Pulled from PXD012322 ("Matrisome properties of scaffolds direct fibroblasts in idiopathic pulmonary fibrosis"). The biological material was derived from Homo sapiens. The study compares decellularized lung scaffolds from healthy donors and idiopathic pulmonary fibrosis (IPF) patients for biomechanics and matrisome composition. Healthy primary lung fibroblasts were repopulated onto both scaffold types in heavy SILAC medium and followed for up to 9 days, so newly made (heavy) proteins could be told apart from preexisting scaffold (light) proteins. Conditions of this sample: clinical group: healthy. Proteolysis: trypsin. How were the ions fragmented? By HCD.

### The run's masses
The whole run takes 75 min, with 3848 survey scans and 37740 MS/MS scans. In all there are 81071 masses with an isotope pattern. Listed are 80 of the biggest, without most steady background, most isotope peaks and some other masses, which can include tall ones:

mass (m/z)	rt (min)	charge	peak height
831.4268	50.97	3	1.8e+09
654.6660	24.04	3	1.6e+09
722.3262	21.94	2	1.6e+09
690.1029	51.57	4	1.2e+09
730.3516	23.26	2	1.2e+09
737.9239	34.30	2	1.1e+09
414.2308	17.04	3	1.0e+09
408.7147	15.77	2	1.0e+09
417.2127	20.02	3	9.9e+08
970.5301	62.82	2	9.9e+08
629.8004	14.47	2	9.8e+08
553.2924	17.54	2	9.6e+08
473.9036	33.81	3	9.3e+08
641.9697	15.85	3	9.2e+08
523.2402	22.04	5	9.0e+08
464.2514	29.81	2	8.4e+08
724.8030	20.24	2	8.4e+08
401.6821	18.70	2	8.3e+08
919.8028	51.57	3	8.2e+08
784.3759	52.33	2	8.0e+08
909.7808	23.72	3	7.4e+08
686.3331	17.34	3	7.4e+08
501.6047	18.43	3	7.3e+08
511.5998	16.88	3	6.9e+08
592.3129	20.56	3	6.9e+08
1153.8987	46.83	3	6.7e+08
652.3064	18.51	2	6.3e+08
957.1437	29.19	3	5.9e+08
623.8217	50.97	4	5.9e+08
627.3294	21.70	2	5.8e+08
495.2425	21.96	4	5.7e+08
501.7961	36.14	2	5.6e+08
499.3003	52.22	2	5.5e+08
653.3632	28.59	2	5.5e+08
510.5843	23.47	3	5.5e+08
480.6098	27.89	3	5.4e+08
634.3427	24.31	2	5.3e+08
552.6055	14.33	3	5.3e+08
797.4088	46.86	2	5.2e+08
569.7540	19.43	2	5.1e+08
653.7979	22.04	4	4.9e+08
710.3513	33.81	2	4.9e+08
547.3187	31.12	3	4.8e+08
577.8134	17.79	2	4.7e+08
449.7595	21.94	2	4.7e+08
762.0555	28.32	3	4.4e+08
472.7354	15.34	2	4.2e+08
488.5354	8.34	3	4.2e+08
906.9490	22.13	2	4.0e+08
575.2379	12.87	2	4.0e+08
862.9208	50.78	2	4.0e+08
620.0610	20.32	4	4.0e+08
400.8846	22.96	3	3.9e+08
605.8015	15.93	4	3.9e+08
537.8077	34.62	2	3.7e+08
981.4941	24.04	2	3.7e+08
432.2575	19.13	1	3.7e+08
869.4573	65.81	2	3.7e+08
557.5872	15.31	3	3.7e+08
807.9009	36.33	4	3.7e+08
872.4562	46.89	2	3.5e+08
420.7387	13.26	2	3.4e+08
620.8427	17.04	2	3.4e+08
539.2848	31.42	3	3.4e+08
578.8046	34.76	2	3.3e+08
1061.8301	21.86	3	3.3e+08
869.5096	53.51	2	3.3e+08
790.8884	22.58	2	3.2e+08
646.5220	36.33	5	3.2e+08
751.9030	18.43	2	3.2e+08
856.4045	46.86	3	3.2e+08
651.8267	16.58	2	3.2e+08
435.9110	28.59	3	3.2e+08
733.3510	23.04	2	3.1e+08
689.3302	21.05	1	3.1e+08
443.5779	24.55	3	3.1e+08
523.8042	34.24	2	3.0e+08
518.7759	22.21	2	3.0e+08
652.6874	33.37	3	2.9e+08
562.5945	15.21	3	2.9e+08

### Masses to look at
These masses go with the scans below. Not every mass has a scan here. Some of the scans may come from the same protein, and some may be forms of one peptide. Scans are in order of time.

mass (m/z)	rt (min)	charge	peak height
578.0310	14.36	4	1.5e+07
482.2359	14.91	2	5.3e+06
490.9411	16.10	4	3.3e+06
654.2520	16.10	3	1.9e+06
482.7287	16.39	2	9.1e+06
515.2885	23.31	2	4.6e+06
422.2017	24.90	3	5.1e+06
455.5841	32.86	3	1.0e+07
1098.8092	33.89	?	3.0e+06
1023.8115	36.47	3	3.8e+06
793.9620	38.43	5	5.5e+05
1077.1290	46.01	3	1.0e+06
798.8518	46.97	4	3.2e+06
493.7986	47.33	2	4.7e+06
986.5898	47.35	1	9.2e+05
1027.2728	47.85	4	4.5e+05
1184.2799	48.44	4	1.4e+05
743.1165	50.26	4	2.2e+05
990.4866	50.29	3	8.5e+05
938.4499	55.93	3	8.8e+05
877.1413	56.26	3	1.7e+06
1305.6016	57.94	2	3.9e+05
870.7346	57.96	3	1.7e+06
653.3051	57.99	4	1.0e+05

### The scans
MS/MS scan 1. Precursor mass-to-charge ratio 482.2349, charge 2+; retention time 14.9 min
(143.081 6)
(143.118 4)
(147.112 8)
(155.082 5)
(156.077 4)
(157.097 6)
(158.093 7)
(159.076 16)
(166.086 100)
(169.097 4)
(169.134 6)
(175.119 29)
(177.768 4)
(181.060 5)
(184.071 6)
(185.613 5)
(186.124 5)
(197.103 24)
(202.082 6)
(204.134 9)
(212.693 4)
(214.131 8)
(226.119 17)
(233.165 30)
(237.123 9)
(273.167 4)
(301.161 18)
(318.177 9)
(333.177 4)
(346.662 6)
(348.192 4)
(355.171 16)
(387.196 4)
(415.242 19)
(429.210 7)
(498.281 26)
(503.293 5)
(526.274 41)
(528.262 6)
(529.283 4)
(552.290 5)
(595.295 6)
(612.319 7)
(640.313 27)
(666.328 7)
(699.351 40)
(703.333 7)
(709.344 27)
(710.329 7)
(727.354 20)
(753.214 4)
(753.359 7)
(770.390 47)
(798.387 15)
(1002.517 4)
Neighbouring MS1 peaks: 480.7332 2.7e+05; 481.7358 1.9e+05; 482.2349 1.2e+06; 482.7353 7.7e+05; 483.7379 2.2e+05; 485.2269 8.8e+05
Fragment matches: 166.086: y1 | 237.123: y2 | 214.131: b2 | 301.161: b3 | 526.274: b5 | 640.313: b6 | 727.354: b7 | 798.387: b8 | 197.103: b2-17 | 709.344: b7-18 | 710.329: b7-17 | 355.171: b7-18^2 | 273.167: a3 | 498.281: a5 | 612.319: a6 | 699.351: a7 | 770.390: a8 | 159.076: internal SA | 184.071: internal NS-18 | 202.082: internal NS | 226.119: internal PQ
Sequence: GRSPQNSAF
Chance of being right: 0.99
From: CCN family member 5 (CCN5, O76076)

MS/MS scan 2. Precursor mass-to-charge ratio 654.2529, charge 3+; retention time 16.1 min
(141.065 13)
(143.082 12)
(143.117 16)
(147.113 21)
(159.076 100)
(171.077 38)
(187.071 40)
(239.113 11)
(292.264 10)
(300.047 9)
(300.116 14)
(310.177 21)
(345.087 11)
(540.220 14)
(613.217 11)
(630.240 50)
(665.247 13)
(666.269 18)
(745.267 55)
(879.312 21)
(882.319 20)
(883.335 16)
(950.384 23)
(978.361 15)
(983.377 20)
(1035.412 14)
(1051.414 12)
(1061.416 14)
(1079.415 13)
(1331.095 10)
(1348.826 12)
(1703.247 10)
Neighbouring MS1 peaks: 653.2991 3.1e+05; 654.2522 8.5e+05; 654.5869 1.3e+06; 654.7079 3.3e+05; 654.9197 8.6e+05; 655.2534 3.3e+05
Fragment matches: 147.113: y1 | 310.177: y2 | 630.240: y4 | 745.267: y5 | 882.319: y6 | 983.377: y7 | 187.071: b2 | 879.312: b7 | 978.361: b8 | 1079.415: b9 | 540.220: b9^2 | 666.269: b11^2 | 613.217: y4-17 | 1061.416: b9-18 | 159.076: a2 | 950.384: a8 | 239.113: internal TH
Sequence: DATDRC(+57.02)C(+57.02)VTHDC(+57.02)C(+57.02)YK
Chance of being right: 0.99
From: Phospholipase A2, membrane associated (PLA2G2A, P14555)

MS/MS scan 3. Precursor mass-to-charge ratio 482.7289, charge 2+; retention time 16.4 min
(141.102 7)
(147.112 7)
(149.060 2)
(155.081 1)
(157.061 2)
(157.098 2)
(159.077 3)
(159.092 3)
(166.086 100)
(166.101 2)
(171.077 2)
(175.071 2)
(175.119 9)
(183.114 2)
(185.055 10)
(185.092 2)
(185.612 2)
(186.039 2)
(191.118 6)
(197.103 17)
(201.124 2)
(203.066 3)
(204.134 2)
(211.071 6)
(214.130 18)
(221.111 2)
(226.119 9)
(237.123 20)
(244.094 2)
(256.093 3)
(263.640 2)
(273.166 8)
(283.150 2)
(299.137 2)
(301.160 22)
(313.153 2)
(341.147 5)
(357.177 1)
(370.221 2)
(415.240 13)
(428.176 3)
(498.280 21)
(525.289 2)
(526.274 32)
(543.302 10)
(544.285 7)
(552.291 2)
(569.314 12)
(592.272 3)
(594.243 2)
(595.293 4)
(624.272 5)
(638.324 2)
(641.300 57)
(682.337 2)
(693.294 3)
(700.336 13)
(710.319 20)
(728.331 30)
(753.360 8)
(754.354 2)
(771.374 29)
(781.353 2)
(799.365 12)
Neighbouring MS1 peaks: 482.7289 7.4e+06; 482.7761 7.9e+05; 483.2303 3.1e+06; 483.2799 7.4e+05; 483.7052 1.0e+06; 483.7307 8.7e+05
Compared with scan 1, the neutral mass is about 0.99 Da heavier. Shared peaks include scan 1's b2, b3, b5, y1 and y2. Shifted by that mass: that scan's b6 to 641.300, b7 to 728.331, b8 to 799.365.
Fragment matches: 166.086: y1 | 237.123: y2 | 214.130: b2 | 301.160: b3 | 526.274: b5 | 263.640: b5^2 | 641.300: b6 | 728.331: b7 | 799.365: b8 | 197.103: b2-17 | 283.150: b3-18 | 624.272: b6-17 | 710.319: b7-18 | 781.353: b8-18 | 273.166: a3 | 498.280: a5 | 700.336: a7 | 771.374: a8 | 157.098: internal SP-28 | 159.077: internal SA | 175.071: internal N(+0.98)S-28 | 185.055: internal N(+0.98)S-18 | 185.092: internal SP | 203.066: internal N(+0.98)S | 226.119: internal PQ | 244.094: internal QN(+0.98) | 313.153: internal SPQ | 341.147: internal PQN(+0.98) | 428.176: internal SPQN(+0.98)
Sequence: GRSPQN(+0.98)SAF
Chance of being right: 0.99
From: CCN family member 5 (CCN5, O76076)

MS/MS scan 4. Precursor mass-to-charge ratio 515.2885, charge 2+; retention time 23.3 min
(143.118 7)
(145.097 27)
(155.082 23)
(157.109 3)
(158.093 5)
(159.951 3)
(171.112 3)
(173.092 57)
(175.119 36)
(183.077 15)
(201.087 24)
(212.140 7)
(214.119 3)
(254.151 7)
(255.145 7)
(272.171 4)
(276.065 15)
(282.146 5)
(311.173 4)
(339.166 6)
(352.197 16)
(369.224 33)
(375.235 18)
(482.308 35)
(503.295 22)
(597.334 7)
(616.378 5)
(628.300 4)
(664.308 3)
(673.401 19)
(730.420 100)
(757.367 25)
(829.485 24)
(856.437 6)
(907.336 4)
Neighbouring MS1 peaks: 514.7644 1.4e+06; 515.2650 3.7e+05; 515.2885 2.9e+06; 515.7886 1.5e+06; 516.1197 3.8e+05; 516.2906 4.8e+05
Fragment matches: 175.119: y1 | 375.235: y3 | 503.295: y4 | 616.378: y5 | 673.401: y6 | 730.420: y7 | 829.485: y8 | 201.087: b2 | 157.109: y1-18 | 158.093: y1-17 | 183.077: b2-18 | 282.146: b3-18 | 339.166: b4-18 | 173.092: a2 | 143.118: internal AV-28 | 171.112: internal AV | 214.119: internal VGG
Sequence: EAVGGLQTVR
Chance of being right: 0.99
From: Antigen peptide transporter 2 (TAP2, Q03519)

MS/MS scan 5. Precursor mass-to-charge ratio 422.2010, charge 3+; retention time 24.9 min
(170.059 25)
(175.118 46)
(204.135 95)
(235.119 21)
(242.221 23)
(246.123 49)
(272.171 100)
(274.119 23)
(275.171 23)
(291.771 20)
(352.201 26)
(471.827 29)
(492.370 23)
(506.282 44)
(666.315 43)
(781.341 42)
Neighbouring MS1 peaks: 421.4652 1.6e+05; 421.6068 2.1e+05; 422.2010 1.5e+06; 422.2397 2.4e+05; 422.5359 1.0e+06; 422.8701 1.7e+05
Fragment matches: 175.118: y1 | 272.171: y2 | 506.282: y4 | 666.315: y5 | 781.341: y6 | 235.119: internal PH | 246.123: internal SW-28 | 274.119: internal SW
Sequence: LPSWDC(+57.02)PHPR
Chance of being right: 0.99
From: CCN family member 5 (CCN5, O76076)

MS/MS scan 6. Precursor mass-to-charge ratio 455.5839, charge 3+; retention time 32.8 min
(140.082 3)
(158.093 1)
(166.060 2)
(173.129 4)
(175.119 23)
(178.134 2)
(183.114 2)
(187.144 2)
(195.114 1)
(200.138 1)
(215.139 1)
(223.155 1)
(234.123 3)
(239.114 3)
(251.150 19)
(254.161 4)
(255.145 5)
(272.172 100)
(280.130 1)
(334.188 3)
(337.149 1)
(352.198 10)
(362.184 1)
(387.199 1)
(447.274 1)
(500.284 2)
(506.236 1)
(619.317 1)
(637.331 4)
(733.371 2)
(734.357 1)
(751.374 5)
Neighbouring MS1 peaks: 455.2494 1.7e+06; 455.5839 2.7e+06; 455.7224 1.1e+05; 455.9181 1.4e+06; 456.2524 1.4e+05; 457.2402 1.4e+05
Fragment matches: 175.119: y1 | 272.172: y2 | 387.199: y3 | 500.284: y4 | 251.150: b2 | 352.198: b3 | 637.331: b6 | 751.374: b7 | 158.093: y1-17 | 254.161: y2-18 | 255.145: y2-17 | 334.188: b3-18 | 447.274: b4-18 | 619.317: b6-18 | 733.371: b7-18 | 223.155: a2 | 187.144: internal TL-28 | 215.139: internal TL | 239.114: internal HT
Sequence: LHTLGDNLLDPR as its M+1 isotope
Chance of being right: 0.90
From: Laminin subunit beta-2 (LAMB2, P55268)

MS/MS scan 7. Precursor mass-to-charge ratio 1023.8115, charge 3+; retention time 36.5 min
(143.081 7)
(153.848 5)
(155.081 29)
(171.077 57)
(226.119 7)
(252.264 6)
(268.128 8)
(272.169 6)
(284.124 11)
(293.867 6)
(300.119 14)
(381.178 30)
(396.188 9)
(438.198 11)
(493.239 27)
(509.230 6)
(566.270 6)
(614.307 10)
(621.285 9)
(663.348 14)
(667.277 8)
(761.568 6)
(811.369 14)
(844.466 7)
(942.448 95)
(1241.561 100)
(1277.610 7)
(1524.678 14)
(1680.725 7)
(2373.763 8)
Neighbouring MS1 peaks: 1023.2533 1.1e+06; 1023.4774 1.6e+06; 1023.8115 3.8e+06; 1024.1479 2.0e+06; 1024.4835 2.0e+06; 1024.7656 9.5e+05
Fragment matches: 1277.610: y11 | 667.277: b13^2
Sequence: ASTNNESSNHSFGSLGSLSDKESETPEKK as its M+2 isotope
Chance of being right: 0.25
Alternatives: KFYFGGSPISAQYAN(+0.98)FTGC(+57.02)ISNAYFTR as its M+1 isotope (0.10); KFYFGGSPISAQYANFTGC(+57.02)ISN(+0.98)AYFTR as its M+1 isotope (0.05)

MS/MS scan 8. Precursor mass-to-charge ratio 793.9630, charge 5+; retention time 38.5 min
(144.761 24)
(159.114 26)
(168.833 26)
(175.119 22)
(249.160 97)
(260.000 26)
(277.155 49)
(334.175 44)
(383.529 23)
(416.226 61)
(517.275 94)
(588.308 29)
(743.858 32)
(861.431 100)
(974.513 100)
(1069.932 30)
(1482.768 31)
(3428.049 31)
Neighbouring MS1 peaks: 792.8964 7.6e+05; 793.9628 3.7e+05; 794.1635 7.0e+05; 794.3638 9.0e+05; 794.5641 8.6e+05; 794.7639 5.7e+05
Fragment matches: 175.119: y1 | 416.226: y4 | 517.275: y5 | 588.308: y6 | 861.431: y8 | 974.513: y9 | 743.858: y14^2 | 277.155: b2 | 334.175: b3 | 249.160: a2
Sequence: LYGITTALSQC(+57.02)PQGHNYC(+57.02)SVNN(+0.98)GGC(+57.02)THLC(+57.02)LATPGSR
Chance of being right: 0.70
Alternatives: LYGITTALSQC(+57.02)PQGHN(+0.98)YC(+57.02)SVNNGGC(+57.02)THLC(+57.02)LATPGSR (0.10); LYGITTALSQC(+57.02)PQGHNYC(+57.02)SVN(+0.98)NGGC(+57.02)THLC(+57.02)LATPGSR (0.05)
From: Nidogen-1 (NID1, P14543)

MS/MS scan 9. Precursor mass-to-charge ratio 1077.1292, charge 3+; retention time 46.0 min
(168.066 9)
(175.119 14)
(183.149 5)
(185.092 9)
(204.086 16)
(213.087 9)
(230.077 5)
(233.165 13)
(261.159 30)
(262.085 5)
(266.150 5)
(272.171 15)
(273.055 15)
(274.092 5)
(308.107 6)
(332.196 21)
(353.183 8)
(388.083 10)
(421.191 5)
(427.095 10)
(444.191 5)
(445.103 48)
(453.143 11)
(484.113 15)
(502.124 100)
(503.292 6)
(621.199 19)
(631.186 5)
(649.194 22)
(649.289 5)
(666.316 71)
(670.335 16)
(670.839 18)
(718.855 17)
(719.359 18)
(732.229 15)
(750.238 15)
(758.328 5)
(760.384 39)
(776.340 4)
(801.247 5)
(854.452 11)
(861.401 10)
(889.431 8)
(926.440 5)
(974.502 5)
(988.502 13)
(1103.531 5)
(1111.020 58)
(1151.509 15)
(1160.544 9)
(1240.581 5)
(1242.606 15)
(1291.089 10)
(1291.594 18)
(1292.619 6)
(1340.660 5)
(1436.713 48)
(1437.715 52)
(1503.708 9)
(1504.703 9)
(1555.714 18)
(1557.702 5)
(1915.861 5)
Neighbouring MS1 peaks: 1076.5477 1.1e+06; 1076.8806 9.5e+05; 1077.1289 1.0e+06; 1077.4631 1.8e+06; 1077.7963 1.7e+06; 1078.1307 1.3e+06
Relative to scan 5, this peptide measures about 1964.78 Da heavier. Shared peaks include that scan's y1, y2 and y5.
Fragment matches: 175.119: y1 | 272.171: y2 | 666.316: y5 | 1151.509: y9 | 760.384: y12^2 | 1111.020: y18^2 | 1160.544: y19^2 | 1240.581: y20^2 | 1291.089: y21^2 | 273.055: b2 | 388.083: b3 | 445.103: b4 | 502.124: b5 | 649.194: b6 | 750.238: b7 | 649.289: y5-17 | 427.095: b4-18 | 484.113: b5-18 | 631.186: b6-18 | 732.229: b7-18 | 621.199: a6 | 185.092: internal PS | 230.077: internal DGG | 262.085: internal TC(+57.02) | 1291.594: y21^2 iso1
Sequence: C(+39.99)EDGGFTC(+57.02)VPLC(+57.02)SEDVRLPSWDC(+57.02)PHPR
Chance of being right: 0.75
From: CCN family member 5 (CCN5, O76076), if the peptide is right

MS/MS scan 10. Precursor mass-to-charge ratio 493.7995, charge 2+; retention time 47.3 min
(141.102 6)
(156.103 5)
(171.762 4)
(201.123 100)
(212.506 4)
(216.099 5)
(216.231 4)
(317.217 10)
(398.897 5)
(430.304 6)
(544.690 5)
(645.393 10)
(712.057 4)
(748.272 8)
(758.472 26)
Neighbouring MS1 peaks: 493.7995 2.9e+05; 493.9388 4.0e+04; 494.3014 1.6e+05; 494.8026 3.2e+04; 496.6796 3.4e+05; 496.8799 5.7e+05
Fragment matches: 430.304: y4 | 201.123: b2
Sequence: LSLDQALVK
Chance of being right: 0.90
From: Nesprin-1 (SYNE1, Q8NF91)

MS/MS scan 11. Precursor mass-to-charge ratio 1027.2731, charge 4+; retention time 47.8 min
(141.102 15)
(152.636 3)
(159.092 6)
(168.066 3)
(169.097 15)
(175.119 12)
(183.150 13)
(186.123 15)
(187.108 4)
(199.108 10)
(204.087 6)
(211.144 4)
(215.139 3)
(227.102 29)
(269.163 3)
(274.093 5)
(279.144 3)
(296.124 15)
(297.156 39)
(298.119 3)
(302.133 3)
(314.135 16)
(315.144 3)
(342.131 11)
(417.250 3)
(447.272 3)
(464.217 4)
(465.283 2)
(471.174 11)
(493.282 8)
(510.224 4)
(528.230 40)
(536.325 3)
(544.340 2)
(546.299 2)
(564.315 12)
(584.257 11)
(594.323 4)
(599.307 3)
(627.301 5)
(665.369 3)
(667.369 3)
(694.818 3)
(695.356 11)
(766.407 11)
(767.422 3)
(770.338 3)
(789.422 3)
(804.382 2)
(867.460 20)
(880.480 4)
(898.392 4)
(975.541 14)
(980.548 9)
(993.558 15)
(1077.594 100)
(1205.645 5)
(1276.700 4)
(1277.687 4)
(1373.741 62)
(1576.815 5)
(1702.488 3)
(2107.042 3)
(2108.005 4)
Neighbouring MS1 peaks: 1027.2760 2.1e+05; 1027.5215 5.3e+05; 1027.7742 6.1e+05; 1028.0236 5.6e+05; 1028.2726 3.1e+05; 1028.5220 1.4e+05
Fragment matches: 175.119: y1 | 417.250: y3 | 665.369: y5 | 766.407: y6 | 867.460: y7 | 980.548: y8 | 1077.594: y9 | 1205.645: y10 | 1276.700: y11 | 1373.741: y12 | 493.282: b4 | 564.315: b5 | 695.356: b6 | 880.480: b8 | 993.558: b9 | 1576.815: b14 | 2107.042: b18 | 594.323: y10-18^2 | 546.299: b5-18 | 975.541: b9-18 | 215.139: a2 | 465.283: a4 | 536.325: a5 | 141.102: internal PA-28 | 169.097: internal PA | 183.150: internal IP-28 | 186.123: internal GK | 187.108: internal SV | 199.108: internal PE-28 | 211.144: internal IP | 227.102: internal PE | 296.124: internal SEP-18 | 297.156: internal PAQ | 302.133: internal SVD | 314.135: internal SEP | 315.144: internal WQ | 342.131: internal PED | 471.174: internal PEDE | 528.230: internal PESVD | 584.257: internal PEDEI | 627.301: internal PESVDV | 770.338: internal PEDEIW | 159.092: imm W
Sequence: EILHAMGKIPEDEIWQSEPESVDVPAQPITTTFLER
Chance of being right: 0.90
From: Amine oxidase [flavin-containing] B (MAOB, P27338)

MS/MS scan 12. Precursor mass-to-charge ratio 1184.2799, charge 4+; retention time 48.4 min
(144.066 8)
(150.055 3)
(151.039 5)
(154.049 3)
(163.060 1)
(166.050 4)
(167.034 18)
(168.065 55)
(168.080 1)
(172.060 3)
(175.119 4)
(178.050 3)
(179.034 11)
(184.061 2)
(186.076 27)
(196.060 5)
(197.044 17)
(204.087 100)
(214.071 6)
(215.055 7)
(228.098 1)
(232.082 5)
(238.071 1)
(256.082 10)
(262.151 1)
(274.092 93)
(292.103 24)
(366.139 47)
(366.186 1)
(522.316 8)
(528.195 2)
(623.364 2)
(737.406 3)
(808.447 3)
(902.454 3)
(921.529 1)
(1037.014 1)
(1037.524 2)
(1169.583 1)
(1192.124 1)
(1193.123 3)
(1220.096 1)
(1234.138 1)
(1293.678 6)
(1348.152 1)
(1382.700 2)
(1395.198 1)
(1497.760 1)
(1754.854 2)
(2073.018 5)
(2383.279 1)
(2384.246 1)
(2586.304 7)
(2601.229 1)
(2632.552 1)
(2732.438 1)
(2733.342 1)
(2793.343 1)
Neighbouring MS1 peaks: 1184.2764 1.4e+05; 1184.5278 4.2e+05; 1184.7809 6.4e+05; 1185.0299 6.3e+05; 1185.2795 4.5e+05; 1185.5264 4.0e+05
Fragment matches: 175.119: y1 | 522.316: y4 | 623.364: y5 | 737.406: y6 | 808.447: y7 | 921.529: y8 | 144.066: oxonium HexNAc fragment | 168.065: oxonium HexNAc-2H2O | 186.076: oxonium HexNAc-H2O | 204.087: oxonium HexNAc | 274.092: oxonium NeuAc-H2O | 292.103: oxonium NeuAc | 366.139: oxonium HexHexNAc | 528.195: oxonium Hex2HexNAc | 1192.124: Y0^2 | 1395.198: Y2^2 | 2586.304: Y1
Sequence: LGLSFNSISAVDNGSLANTPHLR with an N-glycan of about 2351 Da, composition not settled
Chance of being right: 0.90
From: Decorin (DCN, P07585)

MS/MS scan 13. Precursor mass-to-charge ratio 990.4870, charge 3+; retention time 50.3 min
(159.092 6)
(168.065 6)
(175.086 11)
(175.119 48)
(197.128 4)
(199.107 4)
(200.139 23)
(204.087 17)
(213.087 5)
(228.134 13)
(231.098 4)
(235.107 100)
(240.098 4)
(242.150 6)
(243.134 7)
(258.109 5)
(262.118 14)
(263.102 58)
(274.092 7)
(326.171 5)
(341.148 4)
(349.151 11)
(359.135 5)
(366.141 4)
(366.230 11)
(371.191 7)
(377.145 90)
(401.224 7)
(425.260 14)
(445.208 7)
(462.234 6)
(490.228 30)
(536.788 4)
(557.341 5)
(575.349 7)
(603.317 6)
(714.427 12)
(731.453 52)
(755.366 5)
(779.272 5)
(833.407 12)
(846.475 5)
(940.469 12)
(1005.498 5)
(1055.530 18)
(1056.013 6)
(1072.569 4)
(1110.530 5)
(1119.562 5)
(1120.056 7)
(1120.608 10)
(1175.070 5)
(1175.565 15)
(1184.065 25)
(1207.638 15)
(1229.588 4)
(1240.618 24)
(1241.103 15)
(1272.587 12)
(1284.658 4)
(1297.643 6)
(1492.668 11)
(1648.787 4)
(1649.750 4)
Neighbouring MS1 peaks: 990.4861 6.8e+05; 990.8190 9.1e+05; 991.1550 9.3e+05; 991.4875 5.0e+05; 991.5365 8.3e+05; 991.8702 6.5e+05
Fragment matches: 175.119: y1 | 731.453: y6 | 366.230: y6^2 | 846.475: y7 | 1072.569: y9 | 536.788: y9^2 | 755.366: y13^2 | 833.407: y15^2 | 940.469: y17^2 | 1055.530: y19^2 | 1119.562: y20^2 | 1184.065: y21^2 | 1240.618: y22^2 | 263.102: b2 | 377.145: b3 | 490.228: b4 | 603.317: b5 | 401.224: y3-17 | 714.427: y6-17 | 1272.587: y11-17 | 1492.668: y13-17 | 1648.787: y15-17 | 1110.530: y20-18^2 | 1175.070: y21-18^2 | 1175.565: y21-17^2 | 359.135: b3-18 | 235.107: a2 | 349.151: a3 | 462.234: a4 | 200.139: internal NL-28 | 213.087: internal TE-18 | 228.134: internal NL | 231.098: internal TE | 240.098: internal EQ-18 | 243.134: internal LE | 258.109: internal EQ | 262.118: internal FN | 1120.056: y20^2 iso1
Sequence: DFNLLEQTETLGVGYGC(+57.02)PEDSLISRR
Chance of being right: 0.99
From: Laminin subunit alpha-4 (LAMA4, Q16363)
Probable co-eluting peptide: AGLELGAEPETIVNSGLISPEGLAIDHIR, 3+, precursor 991.20. Ions: 242.150: b3 | 371.191: b4 | 425.260: y3 | 1120.608: y10 | 1207.638: y11

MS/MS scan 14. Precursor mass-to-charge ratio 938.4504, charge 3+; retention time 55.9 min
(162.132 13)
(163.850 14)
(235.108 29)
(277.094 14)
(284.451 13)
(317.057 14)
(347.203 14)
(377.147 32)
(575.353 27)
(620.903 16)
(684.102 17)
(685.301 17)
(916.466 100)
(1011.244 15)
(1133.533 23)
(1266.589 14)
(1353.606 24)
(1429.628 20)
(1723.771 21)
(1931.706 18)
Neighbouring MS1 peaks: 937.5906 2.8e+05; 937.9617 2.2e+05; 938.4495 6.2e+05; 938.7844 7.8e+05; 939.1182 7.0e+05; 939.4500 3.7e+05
Compared with scan 13, this peptide measures about 156.11 Da lighter. Shared peaks include that scan's b3. Moved by the same mass: scan 13's y6 to 575.353 (y5 here), y9 to 916.466 (y8 here).
Fragment matches: 575.353: y5 | 916.466: y8 | 1133.533: y10 | 1353.606: y12 | 377.147: b3 | 235.108: a2
Sequence: DFNLLEQTETLGVGYGC(+57.02)PEDSLISR
Chance of being right: 0.60
From: Laminin subunit alpha-4 (LAMA4, Q16363), if the peptide is right

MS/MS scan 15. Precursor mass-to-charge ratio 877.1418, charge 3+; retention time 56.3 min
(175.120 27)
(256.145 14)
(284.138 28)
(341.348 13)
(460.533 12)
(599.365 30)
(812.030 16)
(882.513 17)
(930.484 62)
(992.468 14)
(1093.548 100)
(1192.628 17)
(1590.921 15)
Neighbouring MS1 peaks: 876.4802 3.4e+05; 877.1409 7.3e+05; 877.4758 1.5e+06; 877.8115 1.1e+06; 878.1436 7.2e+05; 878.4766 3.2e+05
Fragment matches: 175.120: y1 | 930.484: y8 | 1093.548: y9 | 1192.628: y10 | 599.365: b5 | 882.513: b7 | 256.145: internal PW-28 | 284.138: internal PW
Sequence: VRVPFPWVGTGQLVYGGFLYFAR
Chance of being right: 0.90
From: Olfactomedin-like protein 3 (OLFML3, Q9NRN5)

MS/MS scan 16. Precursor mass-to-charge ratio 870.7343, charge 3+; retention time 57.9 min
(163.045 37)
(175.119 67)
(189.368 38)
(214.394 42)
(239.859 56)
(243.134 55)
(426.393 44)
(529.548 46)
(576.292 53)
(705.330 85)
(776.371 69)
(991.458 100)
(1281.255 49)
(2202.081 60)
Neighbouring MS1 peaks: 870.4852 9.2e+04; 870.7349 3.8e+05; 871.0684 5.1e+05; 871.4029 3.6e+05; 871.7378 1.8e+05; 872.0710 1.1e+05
Fragment matches: 175.119: y1 | 576.292: y4 | 705.330: y5 | 776.371: y6 | 991.458: y8 | 243.134: b2
Sequence: ELVDEEADEAYELLSQAESWQR
Chance of being right: 0.90
From: Laminin subunit alpha-4 (LAMA4, Q16363)

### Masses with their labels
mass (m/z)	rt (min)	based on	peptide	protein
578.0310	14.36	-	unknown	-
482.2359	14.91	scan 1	GRSPQNSAF	CCN5
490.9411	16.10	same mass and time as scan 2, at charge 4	DATDRC(+57.02)C(+57.02)VTHDC(+57.02)C(+57.02)YK	PLA2G2A
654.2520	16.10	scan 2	DATDRC(+57.02)C(+57.02)VTHDC(+57.02)C(+57.02)YK	PLA2G2A
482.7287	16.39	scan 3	GRSPQN(+0.98)SAF	CCN5
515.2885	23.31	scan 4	EAVGGLQTVR	TAP2
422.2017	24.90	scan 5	LPSWDC(+57.02)PHPR	CCN5
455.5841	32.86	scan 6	LHTLGDNLLDPR as its M+1 isotope	LAMB2
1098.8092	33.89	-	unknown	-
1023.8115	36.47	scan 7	ASTNNESSNHSFGSLGSLSDKESETPEKK as its M+2 isotope (only a guess)	-
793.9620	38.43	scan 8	LYGITTALSQC(+57.02)PQGHNYC(+57.02)SVNN(+0.98)GGC(+57.02)THLC(+57.02)LATPGSR (uncertain)	NID1
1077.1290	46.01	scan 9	C(+39.99)EDGGFTC(+57.02)VPLC(+57.02)SEDVRLPSWDC(+57.02)PHPR (uncertain)	CCN5, if the peptide is right
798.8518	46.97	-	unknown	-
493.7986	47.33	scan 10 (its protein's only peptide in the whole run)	LSLDQALVK	SYNE1 (rests on one peptide)
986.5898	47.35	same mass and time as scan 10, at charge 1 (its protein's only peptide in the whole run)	LSLDQALVK	SYNE1 (rests on one peptide)
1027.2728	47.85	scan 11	EILHAMGKIPEDEIWQSEPESVDVPAQPITTTFLER	MAOB
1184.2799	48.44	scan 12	LGLSFNSISAVDNGSLANTPHLR, glycosylated (about 2351 Da of glycan, composition uncertain)	DCN
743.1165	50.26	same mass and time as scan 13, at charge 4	DFNLLEQTETLGVGYGC(+57.02)PEDSLISRR	LAMA4
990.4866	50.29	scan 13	DFNLLEQTETLGVGYGC(+57.02)PEDSLISRR	LAMA4
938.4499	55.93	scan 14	DFNLLEQTETLGVGYGC(+57.02)PEDSLISR (uncertain)	LAMA4, if the peptide is right
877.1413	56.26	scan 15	VRVPFPWVGTGQLVYGGFLYFAR	OLFML3
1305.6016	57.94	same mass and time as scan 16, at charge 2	ELVDEEADEAYELLSQAESWQR	LAMA4
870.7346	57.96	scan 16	ELVDEEADEAYELLSQAESWQR	LAMA4
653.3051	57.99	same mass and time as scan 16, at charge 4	ELVDEEADEAYELLSQAESWQR	LAMA4

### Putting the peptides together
- Scans 1, 3 and 5: 2 peptides of CCN family member 5 (CCN5, O76076). These scans cover residues 140-149 and 242-250 of its 250 residues. Scan 9 may belong here too.
- Scans 13 and 16: 2 peptides of Laminin subunit alpha-4 (LAMA4, Q16363). These scans cover residues 441-462 and 1211-1236 of its 1823 residues. Scan 14 may belong here too.